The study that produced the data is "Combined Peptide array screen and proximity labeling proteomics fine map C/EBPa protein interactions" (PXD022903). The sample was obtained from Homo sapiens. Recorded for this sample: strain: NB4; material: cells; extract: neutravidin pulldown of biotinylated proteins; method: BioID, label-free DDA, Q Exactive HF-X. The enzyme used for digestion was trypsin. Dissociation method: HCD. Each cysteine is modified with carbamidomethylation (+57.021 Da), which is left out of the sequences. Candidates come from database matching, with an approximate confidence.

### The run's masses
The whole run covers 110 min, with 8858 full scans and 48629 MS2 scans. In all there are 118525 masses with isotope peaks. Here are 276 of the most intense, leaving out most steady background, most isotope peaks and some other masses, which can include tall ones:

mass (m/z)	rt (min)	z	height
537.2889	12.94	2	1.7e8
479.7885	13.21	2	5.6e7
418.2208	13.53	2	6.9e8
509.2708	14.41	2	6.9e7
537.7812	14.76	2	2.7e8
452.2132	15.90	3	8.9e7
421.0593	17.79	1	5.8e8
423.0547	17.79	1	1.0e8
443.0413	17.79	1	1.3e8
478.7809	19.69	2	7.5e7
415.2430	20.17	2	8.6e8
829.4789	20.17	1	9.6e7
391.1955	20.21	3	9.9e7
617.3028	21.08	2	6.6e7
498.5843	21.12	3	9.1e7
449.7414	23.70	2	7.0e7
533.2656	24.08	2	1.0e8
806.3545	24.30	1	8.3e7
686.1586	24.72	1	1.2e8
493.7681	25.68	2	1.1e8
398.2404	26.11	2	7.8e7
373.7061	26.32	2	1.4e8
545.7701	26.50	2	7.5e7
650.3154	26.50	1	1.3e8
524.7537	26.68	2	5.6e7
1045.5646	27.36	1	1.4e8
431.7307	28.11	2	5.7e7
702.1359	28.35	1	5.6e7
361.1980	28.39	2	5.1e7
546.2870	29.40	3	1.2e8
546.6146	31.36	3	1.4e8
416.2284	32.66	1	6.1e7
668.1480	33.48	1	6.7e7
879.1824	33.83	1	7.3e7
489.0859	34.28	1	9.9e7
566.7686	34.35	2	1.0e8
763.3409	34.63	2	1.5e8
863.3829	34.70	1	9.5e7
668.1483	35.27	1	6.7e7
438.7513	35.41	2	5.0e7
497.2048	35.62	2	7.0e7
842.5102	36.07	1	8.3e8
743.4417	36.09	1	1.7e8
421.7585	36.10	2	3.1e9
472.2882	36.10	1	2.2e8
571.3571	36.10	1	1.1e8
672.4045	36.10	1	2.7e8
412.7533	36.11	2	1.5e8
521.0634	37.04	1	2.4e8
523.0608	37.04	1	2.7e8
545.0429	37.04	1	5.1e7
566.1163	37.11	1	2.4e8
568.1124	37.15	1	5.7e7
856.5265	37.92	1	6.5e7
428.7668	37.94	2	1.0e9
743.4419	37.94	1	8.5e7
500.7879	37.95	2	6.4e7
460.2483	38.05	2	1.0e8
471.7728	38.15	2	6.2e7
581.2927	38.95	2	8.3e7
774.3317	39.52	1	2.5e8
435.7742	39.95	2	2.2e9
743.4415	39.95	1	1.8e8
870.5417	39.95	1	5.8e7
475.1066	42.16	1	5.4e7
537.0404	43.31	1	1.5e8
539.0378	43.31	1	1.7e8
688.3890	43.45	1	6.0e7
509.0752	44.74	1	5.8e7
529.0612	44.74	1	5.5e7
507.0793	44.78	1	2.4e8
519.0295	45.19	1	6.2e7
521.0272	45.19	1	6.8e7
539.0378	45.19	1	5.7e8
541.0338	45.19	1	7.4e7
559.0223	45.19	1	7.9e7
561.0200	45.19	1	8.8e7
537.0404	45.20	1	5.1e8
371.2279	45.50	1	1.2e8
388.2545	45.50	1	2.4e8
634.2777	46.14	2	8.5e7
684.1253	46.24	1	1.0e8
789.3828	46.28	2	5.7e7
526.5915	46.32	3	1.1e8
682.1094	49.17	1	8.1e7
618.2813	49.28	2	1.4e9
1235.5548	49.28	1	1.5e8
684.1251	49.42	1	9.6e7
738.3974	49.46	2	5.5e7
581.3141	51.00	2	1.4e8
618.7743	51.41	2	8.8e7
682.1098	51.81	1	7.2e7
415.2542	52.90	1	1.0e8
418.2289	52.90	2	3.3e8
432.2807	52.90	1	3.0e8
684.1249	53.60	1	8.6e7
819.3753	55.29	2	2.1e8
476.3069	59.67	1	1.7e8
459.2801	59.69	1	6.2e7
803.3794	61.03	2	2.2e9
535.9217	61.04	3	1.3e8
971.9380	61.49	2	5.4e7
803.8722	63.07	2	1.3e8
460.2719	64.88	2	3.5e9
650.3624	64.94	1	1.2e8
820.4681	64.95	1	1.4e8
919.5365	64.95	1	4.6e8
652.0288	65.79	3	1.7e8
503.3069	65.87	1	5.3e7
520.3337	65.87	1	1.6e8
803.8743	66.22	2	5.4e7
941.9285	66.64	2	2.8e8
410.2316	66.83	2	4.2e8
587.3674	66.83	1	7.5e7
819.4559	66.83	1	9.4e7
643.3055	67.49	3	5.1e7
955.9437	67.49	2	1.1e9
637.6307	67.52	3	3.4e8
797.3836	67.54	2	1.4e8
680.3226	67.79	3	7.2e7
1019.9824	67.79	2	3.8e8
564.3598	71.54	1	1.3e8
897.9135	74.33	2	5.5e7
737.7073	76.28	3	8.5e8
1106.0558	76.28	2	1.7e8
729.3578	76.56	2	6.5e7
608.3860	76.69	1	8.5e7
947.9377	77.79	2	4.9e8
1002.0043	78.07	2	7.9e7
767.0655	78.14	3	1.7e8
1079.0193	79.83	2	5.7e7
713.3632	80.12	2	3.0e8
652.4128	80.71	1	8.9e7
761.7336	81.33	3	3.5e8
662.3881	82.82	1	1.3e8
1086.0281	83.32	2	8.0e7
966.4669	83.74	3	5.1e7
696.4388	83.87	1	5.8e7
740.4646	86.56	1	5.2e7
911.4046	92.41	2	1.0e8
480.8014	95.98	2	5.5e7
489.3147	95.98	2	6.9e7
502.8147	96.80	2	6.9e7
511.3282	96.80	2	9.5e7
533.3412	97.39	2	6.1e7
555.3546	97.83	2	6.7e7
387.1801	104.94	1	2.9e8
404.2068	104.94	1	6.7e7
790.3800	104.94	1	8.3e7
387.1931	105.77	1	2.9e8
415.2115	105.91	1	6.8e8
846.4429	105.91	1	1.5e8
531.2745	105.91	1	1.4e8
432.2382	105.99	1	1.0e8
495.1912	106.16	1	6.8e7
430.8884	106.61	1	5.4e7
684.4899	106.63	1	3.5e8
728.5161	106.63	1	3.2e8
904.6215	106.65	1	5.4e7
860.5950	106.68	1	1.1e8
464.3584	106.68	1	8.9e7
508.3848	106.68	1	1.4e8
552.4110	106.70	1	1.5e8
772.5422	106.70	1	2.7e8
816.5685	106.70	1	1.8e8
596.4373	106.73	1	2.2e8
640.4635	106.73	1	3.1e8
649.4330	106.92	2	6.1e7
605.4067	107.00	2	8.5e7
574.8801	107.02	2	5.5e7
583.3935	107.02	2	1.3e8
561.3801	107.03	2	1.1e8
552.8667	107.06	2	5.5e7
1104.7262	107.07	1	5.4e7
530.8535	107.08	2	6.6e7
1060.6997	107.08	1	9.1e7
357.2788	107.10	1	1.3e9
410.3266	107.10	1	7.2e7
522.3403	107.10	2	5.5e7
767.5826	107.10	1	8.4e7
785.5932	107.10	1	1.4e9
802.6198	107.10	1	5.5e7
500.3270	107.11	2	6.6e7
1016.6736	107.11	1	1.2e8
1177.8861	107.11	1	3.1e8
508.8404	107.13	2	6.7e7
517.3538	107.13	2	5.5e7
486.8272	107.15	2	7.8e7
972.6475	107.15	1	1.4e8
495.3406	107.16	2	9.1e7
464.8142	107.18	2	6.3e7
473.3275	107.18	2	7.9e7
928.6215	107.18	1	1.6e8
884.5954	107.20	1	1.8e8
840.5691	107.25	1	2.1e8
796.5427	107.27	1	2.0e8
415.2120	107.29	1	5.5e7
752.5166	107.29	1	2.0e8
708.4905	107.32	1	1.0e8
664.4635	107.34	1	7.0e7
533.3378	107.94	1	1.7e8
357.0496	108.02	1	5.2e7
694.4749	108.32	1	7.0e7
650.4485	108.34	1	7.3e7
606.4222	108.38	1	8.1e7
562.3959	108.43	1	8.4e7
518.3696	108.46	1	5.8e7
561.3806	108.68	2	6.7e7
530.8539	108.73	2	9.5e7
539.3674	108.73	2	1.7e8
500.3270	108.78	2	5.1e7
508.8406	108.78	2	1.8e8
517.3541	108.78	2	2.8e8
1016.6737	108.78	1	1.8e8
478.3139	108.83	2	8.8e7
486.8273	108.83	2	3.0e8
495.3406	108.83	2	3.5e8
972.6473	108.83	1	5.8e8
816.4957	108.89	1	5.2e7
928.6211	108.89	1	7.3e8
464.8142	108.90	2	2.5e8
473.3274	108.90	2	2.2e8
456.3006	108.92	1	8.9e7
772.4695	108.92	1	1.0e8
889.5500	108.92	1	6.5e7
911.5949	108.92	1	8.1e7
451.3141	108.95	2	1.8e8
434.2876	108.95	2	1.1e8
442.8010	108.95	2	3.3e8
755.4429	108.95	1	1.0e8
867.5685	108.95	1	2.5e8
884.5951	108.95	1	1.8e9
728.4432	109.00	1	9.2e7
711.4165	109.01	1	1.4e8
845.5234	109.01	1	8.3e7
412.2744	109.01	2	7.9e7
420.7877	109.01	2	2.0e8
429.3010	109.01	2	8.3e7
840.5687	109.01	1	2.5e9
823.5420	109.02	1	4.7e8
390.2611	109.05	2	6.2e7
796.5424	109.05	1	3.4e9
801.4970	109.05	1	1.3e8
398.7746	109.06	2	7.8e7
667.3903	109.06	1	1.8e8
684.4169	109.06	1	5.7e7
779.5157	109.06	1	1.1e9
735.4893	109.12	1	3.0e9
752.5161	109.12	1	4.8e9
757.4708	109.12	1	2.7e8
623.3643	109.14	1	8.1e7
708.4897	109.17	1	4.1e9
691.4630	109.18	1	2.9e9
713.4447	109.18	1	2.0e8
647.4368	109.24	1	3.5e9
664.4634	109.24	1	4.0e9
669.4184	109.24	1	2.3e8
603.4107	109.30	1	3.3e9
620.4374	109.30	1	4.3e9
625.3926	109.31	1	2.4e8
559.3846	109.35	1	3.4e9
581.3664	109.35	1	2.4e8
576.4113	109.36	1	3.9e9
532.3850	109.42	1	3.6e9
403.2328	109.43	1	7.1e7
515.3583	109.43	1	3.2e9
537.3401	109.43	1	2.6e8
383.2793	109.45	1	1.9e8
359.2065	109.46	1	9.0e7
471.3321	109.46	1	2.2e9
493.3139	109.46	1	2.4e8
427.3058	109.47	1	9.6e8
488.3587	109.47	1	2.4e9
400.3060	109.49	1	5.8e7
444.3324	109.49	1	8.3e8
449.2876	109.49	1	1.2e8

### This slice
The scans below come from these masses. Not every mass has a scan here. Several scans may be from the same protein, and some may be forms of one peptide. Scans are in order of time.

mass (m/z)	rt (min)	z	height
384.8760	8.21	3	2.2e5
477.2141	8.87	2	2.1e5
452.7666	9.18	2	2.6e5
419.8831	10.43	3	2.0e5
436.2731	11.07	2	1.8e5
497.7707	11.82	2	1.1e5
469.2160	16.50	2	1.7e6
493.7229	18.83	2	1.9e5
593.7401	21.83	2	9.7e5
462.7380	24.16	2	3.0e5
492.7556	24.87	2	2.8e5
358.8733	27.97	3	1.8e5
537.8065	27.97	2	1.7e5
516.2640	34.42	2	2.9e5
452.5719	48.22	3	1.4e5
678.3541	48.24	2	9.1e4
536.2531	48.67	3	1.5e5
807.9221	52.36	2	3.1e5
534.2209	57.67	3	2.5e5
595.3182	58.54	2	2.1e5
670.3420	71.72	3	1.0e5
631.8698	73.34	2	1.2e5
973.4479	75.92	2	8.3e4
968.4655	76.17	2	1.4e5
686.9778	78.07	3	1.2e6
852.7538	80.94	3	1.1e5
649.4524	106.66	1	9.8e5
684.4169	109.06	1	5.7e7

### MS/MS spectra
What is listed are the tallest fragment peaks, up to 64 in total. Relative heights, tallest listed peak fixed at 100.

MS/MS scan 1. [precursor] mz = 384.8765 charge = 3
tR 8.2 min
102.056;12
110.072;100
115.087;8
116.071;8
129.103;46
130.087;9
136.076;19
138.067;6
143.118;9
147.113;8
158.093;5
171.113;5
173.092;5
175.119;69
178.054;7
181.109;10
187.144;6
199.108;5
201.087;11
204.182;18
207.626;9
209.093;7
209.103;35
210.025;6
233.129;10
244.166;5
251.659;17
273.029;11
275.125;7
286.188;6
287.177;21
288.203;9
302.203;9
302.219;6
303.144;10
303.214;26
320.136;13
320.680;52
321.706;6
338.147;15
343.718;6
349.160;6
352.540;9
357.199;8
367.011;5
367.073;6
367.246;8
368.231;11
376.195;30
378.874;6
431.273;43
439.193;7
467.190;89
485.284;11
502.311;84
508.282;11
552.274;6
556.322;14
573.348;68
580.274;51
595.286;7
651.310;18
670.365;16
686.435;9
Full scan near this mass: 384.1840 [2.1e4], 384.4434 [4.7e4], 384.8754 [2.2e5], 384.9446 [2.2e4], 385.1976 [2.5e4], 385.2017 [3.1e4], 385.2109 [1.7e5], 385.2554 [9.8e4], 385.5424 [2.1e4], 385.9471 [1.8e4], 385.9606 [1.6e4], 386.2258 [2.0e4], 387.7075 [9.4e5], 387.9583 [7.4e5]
Fragment ions: 175.12: y1 +R, 303.21: y2 +K, 431.27: y3 +Q, 502.31: y4 +A, 251.66: y4²⁺, 573.35: y5 +A, 287.18: y5²⁺, 686.44: y6 +L, 343.72: y6²⁺, 508.28: y9²⁺ +AEE, 209.10: b2 +HA, 338.15: b3 +E, 467.19: b4 +E, 580.27: b5 +L, 651.31: b6 +A, 158.09: y1-NH3, 286.19: y2-NH3, 207.63: y3-NH3²⁺, 485.28: y4-NH3, 556.32: y5-NH3, 320.14: b3-H2O, 181.11: a2, 439.19: a4, 552.27: a5, 378.87: prec-H2O³⁺, 173.09: int. AE-CO, 201.09: int. AE, 102.06: immonium E, 110.07: immonium H
Possible peptides:
- HAEELAAQKR 0.99

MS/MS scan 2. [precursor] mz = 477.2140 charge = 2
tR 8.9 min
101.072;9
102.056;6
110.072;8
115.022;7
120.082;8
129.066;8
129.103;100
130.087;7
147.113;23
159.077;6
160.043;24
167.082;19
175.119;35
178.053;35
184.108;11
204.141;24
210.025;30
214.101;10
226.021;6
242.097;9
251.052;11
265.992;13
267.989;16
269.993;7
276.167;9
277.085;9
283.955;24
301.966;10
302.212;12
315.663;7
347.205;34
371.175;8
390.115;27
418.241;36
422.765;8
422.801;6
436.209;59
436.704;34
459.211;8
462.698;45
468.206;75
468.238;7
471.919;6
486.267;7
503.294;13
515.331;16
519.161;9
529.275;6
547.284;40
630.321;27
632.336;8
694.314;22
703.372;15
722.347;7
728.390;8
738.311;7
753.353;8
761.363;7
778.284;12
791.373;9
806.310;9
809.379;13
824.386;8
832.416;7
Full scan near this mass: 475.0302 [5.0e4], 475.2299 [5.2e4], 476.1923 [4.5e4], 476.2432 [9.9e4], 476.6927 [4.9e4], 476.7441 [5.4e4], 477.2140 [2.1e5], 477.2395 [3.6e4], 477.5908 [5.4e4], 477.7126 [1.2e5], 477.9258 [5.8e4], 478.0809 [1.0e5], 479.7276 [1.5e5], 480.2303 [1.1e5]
Fragment ions: 175.12: y1 +R, 276.17: y2 +T, 347.21: y3 +A, 418.24: y4 +A, 547.28: y5 +E, 694.31: y6 +M(+15.99), 529.28: y5-H2O, 630.32: y6-CH4SO, 761.36: y7-CH4SO, 242.10: b2-H2O, 390.12: b3-NH3, 519.16: b4-NH3, 101.07: a1, 468.21: prec-H2O²⁺, 102.06: immonium E
Possible peptides:
- QMM(+15.99)EAATR 0.99

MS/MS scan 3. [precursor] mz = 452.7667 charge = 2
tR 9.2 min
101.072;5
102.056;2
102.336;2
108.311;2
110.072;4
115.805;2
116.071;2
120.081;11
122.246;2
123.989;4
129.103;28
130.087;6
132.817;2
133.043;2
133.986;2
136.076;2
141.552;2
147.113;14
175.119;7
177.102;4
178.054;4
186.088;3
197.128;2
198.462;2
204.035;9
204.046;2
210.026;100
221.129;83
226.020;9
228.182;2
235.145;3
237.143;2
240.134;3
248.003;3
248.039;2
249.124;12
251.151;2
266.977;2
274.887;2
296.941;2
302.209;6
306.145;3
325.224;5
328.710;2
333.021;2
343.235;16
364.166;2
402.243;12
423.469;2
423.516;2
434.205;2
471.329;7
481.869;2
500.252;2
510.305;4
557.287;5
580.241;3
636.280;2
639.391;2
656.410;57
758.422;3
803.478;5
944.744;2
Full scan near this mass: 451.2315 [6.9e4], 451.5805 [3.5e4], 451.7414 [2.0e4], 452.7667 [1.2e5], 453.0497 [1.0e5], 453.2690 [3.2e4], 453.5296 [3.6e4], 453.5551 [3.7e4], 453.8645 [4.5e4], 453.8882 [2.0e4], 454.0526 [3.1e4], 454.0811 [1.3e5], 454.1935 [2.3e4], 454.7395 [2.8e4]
Fragment ions: 147.11: y1 +K, 343.24: y3 +PV, 471.33: y4 +K, 656.41: y6 +GQ, 328.71: y6²⁺, 803.48: y7 +F, 402.24: y7²⁺, 249.12: b2 +TF, 306.15: b3 +G, 434.21: b4 +Q, 758.42: b7 +KPV, 129.10: y1-H2O, 130.09: y1-NH3, 325.22: y3-H2O, 221.13: a2, 186.09: int. GQ, 197.13: int. PV, 101.07: immonium Q, 120.08: immonium F
Possible peptides:
- TFGQKPVK 0.99

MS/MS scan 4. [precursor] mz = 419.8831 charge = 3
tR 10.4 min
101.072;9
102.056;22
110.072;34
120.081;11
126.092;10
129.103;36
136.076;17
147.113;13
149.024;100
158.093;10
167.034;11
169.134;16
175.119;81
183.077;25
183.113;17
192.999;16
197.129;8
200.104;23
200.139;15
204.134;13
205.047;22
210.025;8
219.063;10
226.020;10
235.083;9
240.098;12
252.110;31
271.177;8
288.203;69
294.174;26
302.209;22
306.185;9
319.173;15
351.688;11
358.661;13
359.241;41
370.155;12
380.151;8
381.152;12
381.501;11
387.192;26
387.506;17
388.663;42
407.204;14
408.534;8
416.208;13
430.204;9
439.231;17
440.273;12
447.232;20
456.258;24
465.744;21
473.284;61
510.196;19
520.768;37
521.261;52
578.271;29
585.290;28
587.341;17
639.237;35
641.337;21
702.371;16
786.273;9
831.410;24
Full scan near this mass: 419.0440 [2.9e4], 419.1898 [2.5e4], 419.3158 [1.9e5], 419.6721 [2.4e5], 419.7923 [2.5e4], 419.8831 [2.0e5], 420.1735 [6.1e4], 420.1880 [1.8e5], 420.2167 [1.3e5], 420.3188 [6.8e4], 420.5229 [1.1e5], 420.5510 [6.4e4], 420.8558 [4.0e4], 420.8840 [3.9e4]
Fragment ions: 175.12: y1 +R, 440.27: y3 +HK, 587.34: y4 +F, 294.17: y4²⁺, 702.37: y5 +D, 351.69: y5²⁺, 831.41: y6 +E, 416.21: y6²⁺, 465.74: y7²⁺ +V, 200.10: b2 +AQ, 158.09: y1-NH3, 407.20: y6-H2O²⁺, 520.77: y8-H2O²⁺, 521.26: y8-NH3²⁺, 585.29: y9-NH3²⁺, 183.08: b2-NH3, 101.07: immonium Q, 102.06: immonium E, 110.07: immonium H, 120.08: immonium F
Possible peptides:
- AQQVEDFHKR 0.99

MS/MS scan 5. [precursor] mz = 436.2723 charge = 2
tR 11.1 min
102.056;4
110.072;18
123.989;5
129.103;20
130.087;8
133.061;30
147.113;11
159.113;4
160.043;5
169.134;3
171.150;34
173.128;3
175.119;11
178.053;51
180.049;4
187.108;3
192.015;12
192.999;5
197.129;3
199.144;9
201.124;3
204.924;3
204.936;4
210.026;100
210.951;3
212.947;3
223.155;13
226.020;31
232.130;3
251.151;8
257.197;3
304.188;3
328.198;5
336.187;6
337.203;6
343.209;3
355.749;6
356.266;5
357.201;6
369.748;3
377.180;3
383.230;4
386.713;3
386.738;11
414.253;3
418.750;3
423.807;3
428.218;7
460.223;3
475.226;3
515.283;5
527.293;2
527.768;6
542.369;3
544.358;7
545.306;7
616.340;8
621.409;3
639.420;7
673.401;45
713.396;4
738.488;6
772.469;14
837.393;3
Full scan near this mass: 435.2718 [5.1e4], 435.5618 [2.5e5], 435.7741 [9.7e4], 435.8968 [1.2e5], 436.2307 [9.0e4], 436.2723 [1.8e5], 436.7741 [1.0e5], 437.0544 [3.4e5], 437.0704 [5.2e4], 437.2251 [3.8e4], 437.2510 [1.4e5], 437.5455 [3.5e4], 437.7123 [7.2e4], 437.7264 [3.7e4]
Fragment ions: 147.11: y1 +K, 544.36: y4 +QLR, 673.40: y5 +E, 337.20: y5²⁺, 772.47: y6 +V, 386.74: y6²⁺, 199.14: b2 +VV, 129.10: y1-H2O, 130.09: y1-NH3, 328.20: y5-H2O²⁺, 171.15: a2, 527.29: int. EQLR, 102.06: immonium E
Possible peptides:
- VVEQLRK 0.90

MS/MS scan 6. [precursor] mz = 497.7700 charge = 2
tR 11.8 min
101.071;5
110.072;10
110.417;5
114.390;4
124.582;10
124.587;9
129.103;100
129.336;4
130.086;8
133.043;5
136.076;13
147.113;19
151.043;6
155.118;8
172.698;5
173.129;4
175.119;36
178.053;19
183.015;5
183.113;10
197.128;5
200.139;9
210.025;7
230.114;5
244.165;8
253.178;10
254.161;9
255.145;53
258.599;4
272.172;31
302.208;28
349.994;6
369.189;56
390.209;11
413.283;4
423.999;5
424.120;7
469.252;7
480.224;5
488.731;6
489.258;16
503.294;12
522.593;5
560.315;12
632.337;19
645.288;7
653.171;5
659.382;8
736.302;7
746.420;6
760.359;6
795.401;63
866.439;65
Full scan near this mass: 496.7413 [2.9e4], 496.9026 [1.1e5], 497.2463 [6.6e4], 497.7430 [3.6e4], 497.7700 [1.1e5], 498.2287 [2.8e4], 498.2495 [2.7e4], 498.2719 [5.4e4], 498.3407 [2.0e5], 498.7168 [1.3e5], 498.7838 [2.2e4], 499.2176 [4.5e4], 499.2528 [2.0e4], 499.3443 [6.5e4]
Fragment ions: 175.12: y1 +R, 390.21: y3 +SQ, 503.29: y4 +L, 632.34: y5 +E, 795.40: y6 +Y, 866.44: y7 +A, 200.14: b2 +KA, 183.11: b2-NH3, 489.26: prec-NH3²⁺, 101.07: immonium Q, 136.08: immonium Y
Possible peptides:
- KAYELSQR 0.99

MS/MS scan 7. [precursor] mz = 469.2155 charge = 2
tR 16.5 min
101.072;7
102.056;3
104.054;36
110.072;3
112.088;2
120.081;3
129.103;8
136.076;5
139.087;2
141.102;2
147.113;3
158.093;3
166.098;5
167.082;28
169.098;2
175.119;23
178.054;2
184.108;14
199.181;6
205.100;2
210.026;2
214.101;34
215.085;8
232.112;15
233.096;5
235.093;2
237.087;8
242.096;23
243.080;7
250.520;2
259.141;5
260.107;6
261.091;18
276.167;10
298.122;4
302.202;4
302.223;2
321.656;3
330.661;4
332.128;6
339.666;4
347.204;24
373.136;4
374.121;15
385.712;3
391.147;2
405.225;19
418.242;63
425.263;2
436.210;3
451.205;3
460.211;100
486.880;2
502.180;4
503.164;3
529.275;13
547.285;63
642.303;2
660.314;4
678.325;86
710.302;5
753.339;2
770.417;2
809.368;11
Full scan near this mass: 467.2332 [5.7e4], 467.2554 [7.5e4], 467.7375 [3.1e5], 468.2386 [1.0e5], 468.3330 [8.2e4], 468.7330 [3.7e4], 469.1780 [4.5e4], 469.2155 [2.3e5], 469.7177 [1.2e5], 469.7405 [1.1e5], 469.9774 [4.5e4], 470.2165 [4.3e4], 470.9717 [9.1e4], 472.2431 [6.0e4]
Compared with scan 2, the neutral mass is about 16.00 Da lighter. Recurring here: that scan's y1, y2, y3, y4 and y5. Shifted by that mass: scan 2's y6 to 678.33.
Fragment ions: 175.12: y1 +R, 276.17: y2 +T, 347.20: y3 +A, 418.24: y4 +A, 547.29: y5 +E, 678.33: y6 +M, 339.67: y6²⁺, 809.37: y7 +M, 260.11: b2 +QM, 391.15: b3 +M, 158.09: y1-NH3, 259.14: y2-NH3, 529.28: y5-H2O, 660.31: y6-H2O, 330.66: y6-H2O²⁺, 242.10: b2-H2O, 243.08: b2-NH3, 373.14: b3-H2O, 374.12: b3-NH3, 502.18: b4-H2O, 503.16: b4-NH3, 101.07: a1, 232.11: a2, 460.21: prec-H2O²⁺, 233.10: int. ME-CO, 261.09: int. ME, 332.13: int. MEA, 102.06: immonium E, 104.05: immonium M, 112.09: immonium R-NH3
Possible peptides:
- QMMEAATR 0.99

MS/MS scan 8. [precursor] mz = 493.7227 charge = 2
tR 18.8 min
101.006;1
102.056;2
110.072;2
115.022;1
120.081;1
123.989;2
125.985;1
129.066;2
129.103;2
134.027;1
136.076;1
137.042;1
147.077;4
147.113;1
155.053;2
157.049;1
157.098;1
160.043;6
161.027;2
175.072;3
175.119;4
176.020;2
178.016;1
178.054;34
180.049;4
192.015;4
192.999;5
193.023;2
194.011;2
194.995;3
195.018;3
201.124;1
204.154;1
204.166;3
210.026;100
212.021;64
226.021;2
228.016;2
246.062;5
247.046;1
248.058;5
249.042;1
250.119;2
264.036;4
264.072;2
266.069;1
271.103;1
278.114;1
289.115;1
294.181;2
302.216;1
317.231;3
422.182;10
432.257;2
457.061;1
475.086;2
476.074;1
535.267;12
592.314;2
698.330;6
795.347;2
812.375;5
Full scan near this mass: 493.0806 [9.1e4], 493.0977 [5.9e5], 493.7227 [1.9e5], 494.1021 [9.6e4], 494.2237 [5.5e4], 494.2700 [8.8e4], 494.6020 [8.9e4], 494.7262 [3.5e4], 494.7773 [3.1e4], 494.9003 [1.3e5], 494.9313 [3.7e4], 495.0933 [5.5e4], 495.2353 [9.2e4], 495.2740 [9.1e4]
Fragment ions: 175.12: y1 +R, 422.18: y3 +SC, 535.27: y4 +L, 698.33: y5 +Y, 812.38: y6 +N, 175.07: b2 +SS, 289.12: b3 +N, 795.35: y6-NH3, 271.10: b3-H2O, 147.08: a2, 136.08: immonium Y
Possible peptides:
- SSNYLSCR 0.90

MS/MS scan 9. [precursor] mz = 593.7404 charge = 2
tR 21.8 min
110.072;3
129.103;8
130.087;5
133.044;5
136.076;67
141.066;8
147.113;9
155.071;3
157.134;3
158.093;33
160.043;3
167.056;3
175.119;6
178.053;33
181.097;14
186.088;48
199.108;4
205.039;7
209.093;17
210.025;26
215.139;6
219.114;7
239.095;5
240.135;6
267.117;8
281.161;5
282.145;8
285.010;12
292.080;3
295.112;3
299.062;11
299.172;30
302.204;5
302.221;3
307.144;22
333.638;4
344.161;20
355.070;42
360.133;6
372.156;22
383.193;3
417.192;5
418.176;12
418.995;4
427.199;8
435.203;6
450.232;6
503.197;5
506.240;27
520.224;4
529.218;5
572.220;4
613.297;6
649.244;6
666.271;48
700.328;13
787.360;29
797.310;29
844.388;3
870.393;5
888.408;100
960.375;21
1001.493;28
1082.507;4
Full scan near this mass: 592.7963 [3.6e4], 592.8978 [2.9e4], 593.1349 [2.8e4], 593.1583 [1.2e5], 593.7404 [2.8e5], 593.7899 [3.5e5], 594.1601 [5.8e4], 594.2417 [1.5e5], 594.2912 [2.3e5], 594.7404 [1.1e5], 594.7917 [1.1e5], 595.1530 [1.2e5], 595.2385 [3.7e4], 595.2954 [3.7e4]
Fragment ions: 147.11: y1 +K, 307.14: y2 +C, 435.20: y3 +Q, 506.24: y4 +A, 666.27: y5 +C, 333.64: y5²⁺, 797.31: y6 +M, 960.38: y7 +Y, 529.22: y8²⁺ +P, 129.10: y1-H2O, 130.09: y1-NH3, 417.19: y3-H2O, 418.18: y3-NH3, 649.24: y5-NH3, 209.09: b2-H2O, 372.16: b3-H2O, 503.20: b4-H2O, 199.11: a2, 360.13: int. CAQ, 133.04: immonium C(cam), 136.08: immonium Y
Possible peptides:
- EPYMCAQCK 0.99
Likely also present: NAITSSYSSTR (2+, m/z 593.79): 175.12: y1, 186.09: b2, 299.17: b3, 450.23: y4, 613.30: y5, 700.33: y6, 787.36: y7, 888.41: y8, 1001.49: y9

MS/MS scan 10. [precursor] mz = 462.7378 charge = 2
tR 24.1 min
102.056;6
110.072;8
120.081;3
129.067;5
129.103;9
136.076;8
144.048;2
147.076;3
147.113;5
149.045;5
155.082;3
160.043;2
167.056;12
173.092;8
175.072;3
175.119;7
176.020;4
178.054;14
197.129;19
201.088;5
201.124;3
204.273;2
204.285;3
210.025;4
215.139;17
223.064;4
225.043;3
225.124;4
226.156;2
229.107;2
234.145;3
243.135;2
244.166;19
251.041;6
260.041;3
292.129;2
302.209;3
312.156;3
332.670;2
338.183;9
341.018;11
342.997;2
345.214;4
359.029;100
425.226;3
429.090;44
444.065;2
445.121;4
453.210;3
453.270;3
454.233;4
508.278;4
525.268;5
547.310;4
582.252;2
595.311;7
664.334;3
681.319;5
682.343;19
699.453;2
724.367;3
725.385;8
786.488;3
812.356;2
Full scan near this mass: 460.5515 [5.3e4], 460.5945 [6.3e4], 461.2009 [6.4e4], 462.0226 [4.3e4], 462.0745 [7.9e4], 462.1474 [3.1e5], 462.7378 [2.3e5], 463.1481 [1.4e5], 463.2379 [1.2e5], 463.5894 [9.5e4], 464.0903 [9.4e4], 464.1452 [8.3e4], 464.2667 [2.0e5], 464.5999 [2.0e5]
Fragment ions: 147.11: y1 +K, 244.17: y2 +P, 345.21: y3 +T, 508.28: y4 +Y, 595.31: y5 +S, 682.34: y6 +S, 243.14: b2 +EI, 129.10: y1-H2O, 226.16: y2-H2O, 664.33: y6-H2O, 332.67: y6-H2O²⁺, 225.12: b2-H2O, 312.16: b3-H2O, 102.06: a1, 215.14: a2, 136.08: immonium Y
Possible peptides:
- EISSYTPK 0.99

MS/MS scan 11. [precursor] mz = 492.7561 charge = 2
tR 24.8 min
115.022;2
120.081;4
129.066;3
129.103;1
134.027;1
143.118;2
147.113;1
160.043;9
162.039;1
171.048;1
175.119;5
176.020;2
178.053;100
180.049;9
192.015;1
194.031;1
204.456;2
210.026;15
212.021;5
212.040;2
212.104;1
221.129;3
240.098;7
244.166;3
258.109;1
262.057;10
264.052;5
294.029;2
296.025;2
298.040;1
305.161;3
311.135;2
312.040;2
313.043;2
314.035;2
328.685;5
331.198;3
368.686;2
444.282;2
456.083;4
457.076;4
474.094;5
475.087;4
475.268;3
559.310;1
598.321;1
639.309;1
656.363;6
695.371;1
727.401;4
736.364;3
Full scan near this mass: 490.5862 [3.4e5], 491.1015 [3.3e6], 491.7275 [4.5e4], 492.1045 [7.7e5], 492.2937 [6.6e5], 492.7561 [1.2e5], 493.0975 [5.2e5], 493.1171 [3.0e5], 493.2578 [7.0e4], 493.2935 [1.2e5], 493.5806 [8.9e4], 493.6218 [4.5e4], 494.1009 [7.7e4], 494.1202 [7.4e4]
Fragment ions: 147.11: y1 +K, 244.17: y2 +P, 331.20: y3 +S, 444.28: y4 +I, 559.31: y5 +D, 656.36: y6 +P, 328.69: y6²⁺, 727.40: y7 +A, 258.11: b2 +EQ, 129.10: y1-H2O, 240.10: b2-H2O, 311.14: b3-H2O
Possible peptides:
- EQAPDISPK 0.90

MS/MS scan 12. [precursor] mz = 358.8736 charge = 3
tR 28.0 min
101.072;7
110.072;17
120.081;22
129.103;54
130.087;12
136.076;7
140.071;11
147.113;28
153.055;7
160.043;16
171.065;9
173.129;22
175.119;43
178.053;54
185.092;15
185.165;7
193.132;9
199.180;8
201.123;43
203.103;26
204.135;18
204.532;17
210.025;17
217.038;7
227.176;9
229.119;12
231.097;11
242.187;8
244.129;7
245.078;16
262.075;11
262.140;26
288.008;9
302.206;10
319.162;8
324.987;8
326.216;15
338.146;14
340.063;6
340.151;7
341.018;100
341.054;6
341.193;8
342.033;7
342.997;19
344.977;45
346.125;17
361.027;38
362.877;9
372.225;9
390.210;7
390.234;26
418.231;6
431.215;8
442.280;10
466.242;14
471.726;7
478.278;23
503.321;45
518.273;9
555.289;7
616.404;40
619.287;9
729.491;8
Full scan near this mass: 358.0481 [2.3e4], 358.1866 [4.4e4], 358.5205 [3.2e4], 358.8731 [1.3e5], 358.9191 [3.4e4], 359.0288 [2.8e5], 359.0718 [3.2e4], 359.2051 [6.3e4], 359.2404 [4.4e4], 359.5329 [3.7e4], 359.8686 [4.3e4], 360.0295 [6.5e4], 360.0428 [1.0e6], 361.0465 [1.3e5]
Fragment ions: 147.11: y1 +K, 262.14: y2 +D, 390.23: y3 +K, 503.32: y4 +I, 616.40: y5 +I, 729.49: y6 +I, 231.10: b2 +TE, 346.13: b3 +D, 129.10: y1-H2O, 130.09: y1-NH3, 244.13: y2-H2O, 372.23: y3-H2O, 478.28: y8-H2O²⁺, 203.10: a2
Possible peptides:
- TEDIIIKDK 0.99

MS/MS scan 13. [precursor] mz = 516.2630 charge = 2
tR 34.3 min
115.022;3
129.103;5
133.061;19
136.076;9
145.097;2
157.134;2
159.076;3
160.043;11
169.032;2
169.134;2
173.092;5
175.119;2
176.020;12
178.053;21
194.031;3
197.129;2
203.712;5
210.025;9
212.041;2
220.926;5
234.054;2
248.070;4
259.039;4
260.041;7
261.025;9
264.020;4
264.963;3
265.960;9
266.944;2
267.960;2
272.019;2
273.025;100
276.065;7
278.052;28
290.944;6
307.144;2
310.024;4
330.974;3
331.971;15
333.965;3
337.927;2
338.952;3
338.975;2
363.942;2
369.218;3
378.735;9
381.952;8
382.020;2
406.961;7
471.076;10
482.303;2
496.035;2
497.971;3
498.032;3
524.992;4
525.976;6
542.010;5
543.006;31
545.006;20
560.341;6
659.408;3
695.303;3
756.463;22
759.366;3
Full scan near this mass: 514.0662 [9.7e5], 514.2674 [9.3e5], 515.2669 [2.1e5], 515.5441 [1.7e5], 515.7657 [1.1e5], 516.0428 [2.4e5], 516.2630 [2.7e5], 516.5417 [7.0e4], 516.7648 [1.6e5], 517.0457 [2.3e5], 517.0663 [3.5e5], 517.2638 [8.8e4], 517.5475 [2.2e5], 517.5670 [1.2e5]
Fragment ions: 560.34: y5, 659.41: y6 +V, 756.46: y7 +P, 378.74: y7²⁺, 276.07: b2 +DC, 129.10: y1-H2O, 248.07: a2
Possible peptides:
- DCPVTALQK 0.90

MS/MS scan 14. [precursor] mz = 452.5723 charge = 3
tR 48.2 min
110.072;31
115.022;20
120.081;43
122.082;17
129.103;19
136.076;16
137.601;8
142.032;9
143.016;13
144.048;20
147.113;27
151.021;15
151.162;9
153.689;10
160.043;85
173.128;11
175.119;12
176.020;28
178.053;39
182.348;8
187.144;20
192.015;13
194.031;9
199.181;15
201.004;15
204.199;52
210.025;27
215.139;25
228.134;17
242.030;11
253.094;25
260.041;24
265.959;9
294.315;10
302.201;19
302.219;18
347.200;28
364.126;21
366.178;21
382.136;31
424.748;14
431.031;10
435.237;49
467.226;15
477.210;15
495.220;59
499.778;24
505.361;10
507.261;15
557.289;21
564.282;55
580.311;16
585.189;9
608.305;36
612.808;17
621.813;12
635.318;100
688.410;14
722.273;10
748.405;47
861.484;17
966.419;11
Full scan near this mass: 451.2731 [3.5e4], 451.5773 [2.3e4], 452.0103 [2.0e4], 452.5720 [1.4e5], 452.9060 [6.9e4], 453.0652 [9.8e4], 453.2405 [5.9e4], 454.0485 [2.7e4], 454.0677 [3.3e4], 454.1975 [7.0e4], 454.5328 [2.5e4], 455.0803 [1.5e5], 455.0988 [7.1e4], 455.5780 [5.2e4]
Fragment ions: 147.11: y1 +K, 507.26: y4 +SCL, 564.28: y5 +G, 635.32: y6 +A, 748.41: y7 +L, 861.48: y8 +L, 499.78: y9²⁺ +H, 557.29: y10²⁺ +D, 621.81: y11²⁺ +E, 495.22: b4, 608.31: b5 +L, 129.10: y1-H2O, 612.81: y11-H2O²⁺, 477.21: b4-H2O, 215.14: a2, 467.23: a4, 580.31: a5, 364.13: int. EDH-H2O, 366.18: int. DHL, 382.14: int. EDH, 110.07: immonium H
Possible peptides:
- LEDHLLAGSCLK 0.99

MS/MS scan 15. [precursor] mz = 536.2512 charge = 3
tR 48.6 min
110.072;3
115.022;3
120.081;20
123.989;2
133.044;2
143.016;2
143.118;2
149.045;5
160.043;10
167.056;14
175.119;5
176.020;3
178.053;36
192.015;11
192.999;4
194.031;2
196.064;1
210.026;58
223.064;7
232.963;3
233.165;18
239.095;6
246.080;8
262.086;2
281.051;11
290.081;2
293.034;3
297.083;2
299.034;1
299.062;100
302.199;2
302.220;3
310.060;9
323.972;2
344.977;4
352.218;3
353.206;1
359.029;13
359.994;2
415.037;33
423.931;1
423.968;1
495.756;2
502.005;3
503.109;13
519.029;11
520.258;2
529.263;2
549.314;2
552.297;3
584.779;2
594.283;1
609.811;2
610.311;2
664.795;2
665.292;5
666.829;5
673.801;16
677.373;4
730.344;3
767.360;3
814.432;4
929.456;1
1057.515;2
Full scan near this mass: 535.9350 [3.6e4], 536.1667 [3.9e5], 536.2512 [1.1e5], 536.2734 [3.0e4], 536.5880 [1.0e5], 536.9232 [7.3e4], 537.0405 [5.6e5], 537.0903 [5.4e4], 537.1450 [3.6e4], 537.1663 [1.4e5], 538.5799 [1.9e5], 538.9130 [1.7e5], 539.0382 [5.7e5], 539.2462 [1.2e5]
Fragment ions: 175.12: y1 +R, 549.31: y4 +NFL, 677.37: y5 +Q, 814.43: y6 +H, 929.46: y7 +D, 1057.52: y8 +Q, 529.26: y8²⁺, 673.80: y10²⁺ +CE, 730.34: y11²⁺ +I, 520.26: y8-H2O²⁺, 584.78: y9-H2O²⁺, 664.80: y10-H2O²⁺, 665.29: y10-NH3²⁺, 233.17: a2, 110.07: immonium H, 120.08: immonium F, 133.04: immonium C(cam)
Possible peptides:
- FICEQDHQNFLR 0.99

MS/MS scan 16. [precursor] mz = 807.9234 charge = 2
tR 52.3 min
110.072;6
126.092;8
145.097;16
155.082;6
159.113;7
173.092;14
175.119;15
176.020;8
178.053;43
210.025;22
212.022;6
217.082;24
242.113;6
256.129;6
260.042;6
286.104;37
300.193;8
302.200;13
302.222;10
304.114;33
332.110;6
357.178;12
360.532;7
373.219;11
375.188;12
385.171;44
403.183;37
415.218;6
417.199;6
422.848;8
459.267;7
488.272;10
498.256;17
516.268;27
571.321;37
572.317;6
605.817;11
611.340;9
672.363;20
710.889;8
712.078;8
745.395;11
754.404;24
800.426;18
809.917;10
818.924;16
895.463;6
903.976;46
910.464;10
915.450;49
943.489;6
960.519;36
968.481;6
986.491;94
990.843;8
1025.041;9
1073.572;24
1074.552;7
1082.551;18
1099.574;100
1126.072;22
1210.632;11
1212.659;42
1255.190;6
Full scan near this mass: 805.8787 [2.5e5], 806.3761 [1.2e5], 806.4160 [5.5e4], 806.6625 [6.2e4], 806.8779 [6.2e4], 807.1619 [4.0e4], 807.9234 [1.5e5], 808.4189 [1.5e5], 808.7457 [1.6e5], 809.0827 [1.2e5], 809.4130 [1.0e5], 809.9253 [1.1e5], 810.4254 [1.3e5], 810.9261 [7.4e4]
Fragment ions: 175.12: y1 +R, 373.22: y3 +PT, 571.32: y5 +PT, 672.36: y6 +T, 800.43: y7 +Q, 915.45: y8 +D, 986.49: y9 +A, 1099.57: y10 +I, 1212.66: y11 +I, 217.08: b2 +TD, 304.11: b3 +S, 403.18: b4 +V, 516.27: b5 +I, 968.48: y9-H2O, 1082.55: y10-NH3, 286.10: b3-H2O, 385.17: b4-H2O, 498.26: b5-H2O, 611.34: b6-H2O, 375.19: a4, 488.27: a5, 300.19: int. SVI, 415.22: int. DSVI
Possible peptides:
- TDSVIIADQTPTPTR 0.99

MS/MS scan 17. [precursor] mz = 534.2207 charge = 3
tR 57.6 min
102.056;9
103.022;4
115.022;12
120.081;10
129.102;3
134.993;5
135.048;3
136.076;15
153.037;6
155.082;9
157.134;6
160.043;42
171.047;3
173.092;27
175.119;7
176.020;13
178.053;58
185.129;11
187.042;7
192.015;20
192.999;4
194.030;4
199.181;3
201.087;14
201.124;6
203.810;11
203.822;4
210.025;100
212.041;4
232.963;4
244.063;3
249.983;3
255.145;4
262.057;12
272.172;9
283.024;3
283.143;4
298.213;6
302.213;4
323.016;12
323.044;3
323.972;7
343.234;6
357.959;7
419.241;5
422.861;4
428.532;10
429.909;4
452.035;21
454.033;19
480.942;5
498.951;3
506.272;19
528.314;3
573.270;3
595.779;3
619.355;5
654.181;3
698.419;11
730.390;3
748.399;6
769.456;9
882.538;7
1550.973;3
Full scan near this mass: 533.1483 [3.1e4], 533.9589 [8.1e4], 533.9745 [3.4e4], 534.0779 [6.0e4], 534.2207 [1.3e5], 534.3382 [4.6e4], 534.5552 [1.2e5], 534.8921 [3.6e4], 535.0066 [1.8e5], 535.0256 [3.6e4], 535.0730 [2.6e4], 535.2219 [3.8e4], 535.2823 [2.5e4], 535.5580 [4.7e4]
Fragment ions: none
Possible peptides: none found

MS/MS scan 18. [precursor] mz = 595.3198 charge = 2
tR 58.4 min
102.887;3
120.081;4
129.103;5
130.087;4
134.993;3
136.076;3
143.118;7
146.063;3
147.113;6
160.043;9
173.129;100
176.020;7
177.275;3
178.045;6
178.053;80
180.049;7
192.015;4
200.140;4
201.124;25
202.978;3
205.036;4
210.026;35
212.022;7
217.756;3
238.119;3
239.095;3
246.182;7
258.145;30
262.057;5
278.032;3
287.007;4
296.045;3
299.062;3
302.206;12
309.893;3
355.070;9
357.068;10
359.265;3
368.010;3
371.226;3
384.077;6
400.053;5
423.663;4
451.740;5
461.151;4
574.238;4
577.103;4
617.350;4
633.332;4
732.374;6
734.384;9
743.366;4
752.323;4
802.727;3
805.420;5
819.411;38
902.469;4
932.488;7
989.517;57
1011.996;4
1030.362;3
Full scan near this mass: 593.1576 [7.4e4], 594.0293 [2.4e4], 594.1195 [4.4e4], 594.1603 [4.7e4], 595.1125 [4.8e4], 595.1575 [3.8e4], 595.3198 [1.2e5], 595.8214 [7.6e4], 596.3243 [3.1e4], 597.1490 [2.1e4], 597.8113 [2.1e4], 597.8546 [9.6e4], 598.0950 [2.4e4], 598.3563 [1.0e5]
Fragment ions: 147.11: y1 +K, 246.18: y2 +V, 359.27: y3 +I, 617.35: y5 +EE, 732.37: y6 +D, 819.41: y7 +S, 932.49: y8 +L, 989.52: y9 +G, 201.12: b2 +SL, 258.15: b3 +G, 371.23: b4 +L, 129.10: y1-H2O, 130.09: y1-NH3, 173.13: a2, 461.15: int. SDEE
Possible peptides:
- SLGLSDEEIVK 0.99

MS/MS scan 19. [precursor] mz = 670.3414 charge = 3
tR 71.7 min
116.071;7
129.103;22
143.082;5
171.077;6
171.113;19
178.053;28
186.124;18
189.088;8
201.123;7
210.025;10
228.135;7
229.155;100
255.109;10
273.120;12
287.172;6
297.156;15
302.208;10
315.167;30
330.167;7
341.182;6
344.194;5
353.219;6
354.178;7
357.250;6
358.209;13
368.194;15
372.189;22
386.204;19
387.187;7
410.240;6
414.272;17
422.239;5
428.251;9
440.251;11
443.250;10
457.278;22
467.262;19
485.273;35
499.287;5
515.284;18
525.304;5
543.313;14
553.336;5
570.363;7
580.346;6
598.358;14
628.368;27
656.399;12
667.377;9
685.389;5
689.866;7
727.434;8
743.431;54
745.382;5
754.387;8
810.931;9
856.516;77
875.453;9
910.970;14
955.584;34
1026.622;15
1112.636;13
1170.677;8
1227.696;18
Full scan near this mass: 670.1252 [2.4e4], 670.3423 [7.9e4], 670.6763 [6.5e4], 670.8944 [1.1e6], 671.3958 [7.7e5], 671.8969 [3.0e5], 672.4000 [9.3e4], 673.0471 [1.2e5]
Fragment ions: 525.30: y8²⁺, 689.87: y11²⁺ +AEE, 754.39: y12²⁺ +E, 810.93: y13²⁺ +L, 875.45: y14²⁺ +E, 910.97: y15²⁺ +A, 189.09: b2 +ST, 129.10: y1-H2O, 745.38: y12-H2O²⁺, 171.08: b2-H2O
Possible peptides:
- STAELEAEELEKLQQYK 0.90
Likely also present: LGGSAVISLEGKPL (2+, m/z 670.89): 171.11: b2, 228.14: b3, 229.16: y2, 315.17: b4, 357.25: y3, 386.20: b5, 414.27: y4, 485.27: b6, 543.31: y5, 598.36: b7, 656.40: y6, 685.39: b8, 743.43: y7, 856.52: y8, 955.58: y9, 1026.62: y10, 1112.64: b12, 1170.68: y12, 1227.70: y13

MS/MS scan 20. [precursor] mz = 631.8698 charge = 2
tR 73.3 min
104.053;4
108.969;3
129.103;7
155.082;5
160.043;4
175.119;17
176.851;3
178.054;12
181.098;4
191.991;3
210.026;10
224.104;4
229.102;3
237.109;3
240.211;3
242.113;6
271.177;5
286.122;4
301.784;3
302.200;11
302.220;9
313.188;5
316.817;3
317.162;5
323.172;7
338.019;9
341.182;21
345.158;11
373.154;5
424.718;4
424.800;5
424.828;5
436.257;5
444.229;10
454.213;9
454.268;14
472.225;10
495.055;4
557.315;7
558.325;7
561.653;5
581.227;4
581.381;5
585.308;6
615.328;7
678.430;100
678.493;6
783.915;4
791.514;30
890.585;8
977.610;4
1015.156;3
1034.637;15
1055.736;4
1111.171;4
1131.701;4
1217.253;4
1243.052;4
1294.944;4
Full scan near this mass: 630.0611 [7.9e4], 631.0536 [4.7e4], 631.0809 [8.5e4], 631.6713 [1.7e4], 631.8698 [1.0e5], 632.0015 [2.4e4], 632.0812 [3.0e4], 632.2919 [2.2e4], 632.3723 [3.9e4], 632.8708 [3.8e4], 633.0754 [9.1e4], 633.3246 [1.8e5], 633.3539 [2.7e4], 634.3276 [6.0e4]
Fragment ions: 175.12: y1 +R, 581.38: y5, 678.43: y6 +P, 791.51: y7 +I, 890.59: y8 +V, 977.61: y9 +S, 1034.64: y10 +G, 1131.70: y11 +P, 229.10: b2 +MP, 286.12: b3 +G, 373.15: b4 +S, 472.23: b5 +V, 585.31: b6 +I, 454.21: b5-H2O, 345.16: a4, 444.23: a5, 557.32: a6, 155.08: int. PG, 224.10: int. PGS-H2O, 242.11: int. PGS, 341.18: int. PGSV, 454.27: int. PGSVI, 104.05: immonium M
Possible peptides:
- MPGSVIPPPLVR 0.99

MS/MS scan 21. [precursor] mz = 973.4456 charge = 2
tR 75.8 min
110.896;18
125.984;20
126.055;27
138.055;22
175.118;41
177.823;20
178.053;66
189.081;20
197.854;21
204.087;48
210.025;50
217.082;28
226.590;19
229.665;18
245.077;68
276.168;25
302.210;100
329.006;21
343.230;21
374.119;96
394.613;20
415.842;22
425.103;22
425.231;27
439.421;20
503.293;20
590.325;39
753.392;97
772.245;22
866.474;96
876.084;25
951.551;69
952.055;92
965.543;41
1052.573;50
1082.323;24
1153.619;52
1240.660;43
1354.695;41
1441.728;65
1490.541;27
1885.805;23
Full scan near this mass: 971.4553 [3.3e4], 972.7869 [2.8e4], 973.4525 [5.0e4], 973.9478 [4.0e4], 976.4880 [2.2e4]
Fragment ions: 175.12: y1 +R, 276.17: y2 +T, 503.29: y4 +NL, 590.33: y5 +S, 753.39: y6 +Y, 866.47: y7 +I, 965.54: y8 +V, 1052.57: y9 +S, 1153.62: y10 +T, 1240.66: y11 +S, 1354.70: y12 +N, 1441.73: y13 +S, 245.08: b2 +DE, 374.12: b3 +E, 217.08: a2
Possible peptides:
- DEEMSNSTSVIYSNLTR 0.99

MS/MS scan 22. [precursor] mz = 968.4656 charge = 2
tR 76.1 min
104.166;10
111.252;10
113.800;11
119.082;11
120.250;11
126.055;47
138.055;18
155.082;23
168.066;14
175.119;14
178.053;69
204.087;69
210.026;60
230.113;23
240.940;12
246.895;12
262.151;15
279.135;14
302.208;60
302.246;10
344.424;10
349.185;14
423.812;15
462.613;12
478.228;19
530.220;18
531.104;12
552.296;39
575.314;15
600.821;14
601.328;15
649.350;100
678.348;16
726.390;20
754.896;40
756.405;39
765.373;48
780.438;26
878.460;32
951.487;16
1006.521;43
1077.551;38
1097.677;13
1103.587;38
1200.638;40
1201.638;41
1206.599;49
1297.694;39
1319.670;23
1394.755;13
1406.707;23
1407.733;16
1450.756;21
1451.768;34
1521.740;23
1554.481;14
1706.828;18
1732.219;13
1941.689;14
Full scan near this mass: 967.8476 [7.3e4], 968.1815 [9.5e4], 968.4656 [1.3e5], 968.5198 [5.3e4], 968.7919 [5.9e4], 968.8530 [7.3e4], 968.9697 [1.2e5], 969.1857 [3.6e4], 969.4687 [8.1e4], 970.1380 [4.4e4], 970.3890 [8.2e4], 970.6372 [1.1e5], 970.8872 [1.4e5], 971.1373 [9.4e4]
Fragment ions: 175.12: y1 +R, 262.15: y2 +S, 349.19: y3 +S, 478.23: y4 +E, 678.35: y6 +SL, 765.37: y7 +S, 878.46: y8 +L, 1006.52: y9 +Q, 1077.55: y10 +A, 1206.60: y11 +E, 1319.67: y12 +L, 1406.71: y13 +S, 1521.74: y14 +D, 1706.83: y16 +GQ, 230.11: b2 +TQ, 530.22: b5 +GQD
Possible peptides:
- TQGQDSLEAQLSSLESSR 0.99

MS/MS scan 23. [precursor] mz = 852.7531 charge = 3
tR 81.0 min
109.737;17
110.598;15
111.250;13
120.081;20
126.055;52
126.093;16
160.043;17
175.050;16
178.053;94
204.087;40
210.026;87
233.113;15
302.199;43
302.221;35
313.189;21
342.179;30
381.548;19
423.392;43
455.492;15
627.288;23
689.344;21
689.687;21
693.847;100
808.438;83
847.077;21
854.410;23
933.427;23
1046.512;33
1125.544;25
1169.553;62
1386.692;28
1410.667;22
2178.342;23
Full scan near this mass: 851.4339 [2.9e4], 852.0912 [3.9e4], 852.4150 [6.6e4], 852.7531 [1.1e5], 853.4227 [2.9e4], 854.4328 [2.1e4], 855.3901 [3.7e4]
Fragment ions: 933.43: y8, 1046.51: y9 +L, 1386.69: y13, 693.85: y13²⁺, 627.29: b6, 854.41: b8 +NL, 1169.55: b11 +SLD, 1410.67: b14 +PSG, 120.08: immonium F
Possible peptides:
- GDGFIHNLSLDPSGVLDDKNGEQK picked at isotope +1 0.90

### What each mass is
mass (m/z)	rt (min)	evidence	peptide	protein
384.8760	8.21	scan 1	HAEELAAQKR	CCNT1
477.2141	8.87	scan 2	QMM(+15.99)EAATR	PRPF3
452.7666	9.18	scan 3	TFGQKPVK	SMARCB1
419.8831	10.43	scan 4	AQQVEDFHKR	TPX2
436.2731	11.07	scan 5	VVEQLRK	PHF21A
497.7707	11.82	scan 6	KAYELSQR	SETX
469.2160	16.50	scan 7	QMMEAATR	PRPF3
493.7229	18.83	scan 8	SSNYLSCR	SETX
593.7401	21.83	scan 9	EPYMCAQCK	GATAD2A
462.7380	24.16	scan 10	EISSYTPK	SETX
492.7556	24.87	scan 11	EQAPDISPK	SETX
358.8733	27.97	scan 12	TEDIIIKDK	LARS1
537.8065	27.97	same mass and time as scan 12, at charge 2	TEDIIIKDK	LARS1
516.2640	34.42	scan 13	DCPVTALQK	ATF7
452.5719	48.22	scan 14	LEDHLLAGSCLK	SETX
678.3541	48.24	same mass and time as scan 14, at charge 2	LEDHLLAGSCLK	SETX
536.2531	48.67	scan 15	FICEQDHQNFLR	HSPH1
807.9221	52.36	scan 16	TDSVIIADQTPTPTR	ATF7
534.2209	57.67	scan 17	not assigned	-
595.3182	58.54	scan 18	SLGLSDEEIVK	LARS1
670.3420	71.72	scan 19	STAELEAEELEKLQQYK	TPX2
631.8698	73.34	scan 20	MPGSVIPPPLVR	GATAD2A
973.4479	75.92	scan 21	DEEMSNSTSVIYSNLTR	SETX
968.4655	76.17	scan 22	TQGQDSLEAQLSSLESSR	KMT2A
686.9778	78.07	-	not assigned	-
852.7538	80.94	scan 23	GDGFIHNLSLDPSGVLDDKNGEQK picked at isotope +1	SETX
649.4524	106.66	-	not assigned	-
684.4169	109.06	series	probably a PEG-type polymer or detergent, one of a series with steps of C2H4O	-

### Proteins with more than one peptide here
- Scans 4 and 19: 2 peptides of Targeting protein for Xklp2 (TPX2, Q9ULW0). These scans cover residues 328-337 and 385-401 of its 747 residues.
- Scans 6, 8, 10, 11, 14, 21 and 23: 7 peptides of Probable helicase senataxin (SETX, Q7Z333). These scans cover residues 679-690, 717-724, 834-857, 924-949, 1256-1263 and 1295-1302 of its 2677 residues.
- Scans 9 and 20: 2 peptides of Transcriptional repressor p66-alpha (GATAD2A, Q86YP4). These scans cover residues 214-225 and 413-421 of its 633 residues.
- Scans 12 and 18: 2 peptides of Leucine--tRNA ligase, cytoplasmic (LARS1, Q9P2J5). These scans cover residues 131-139 and 163-173 of its 1176 residues.
- Scans 13 and 16: 2 peptides of Cyclic AMP-dependent transcription factor ATF-7 (ATF7, P17544). These scans cover residues 42-56 and 397-405 of its 483 residues.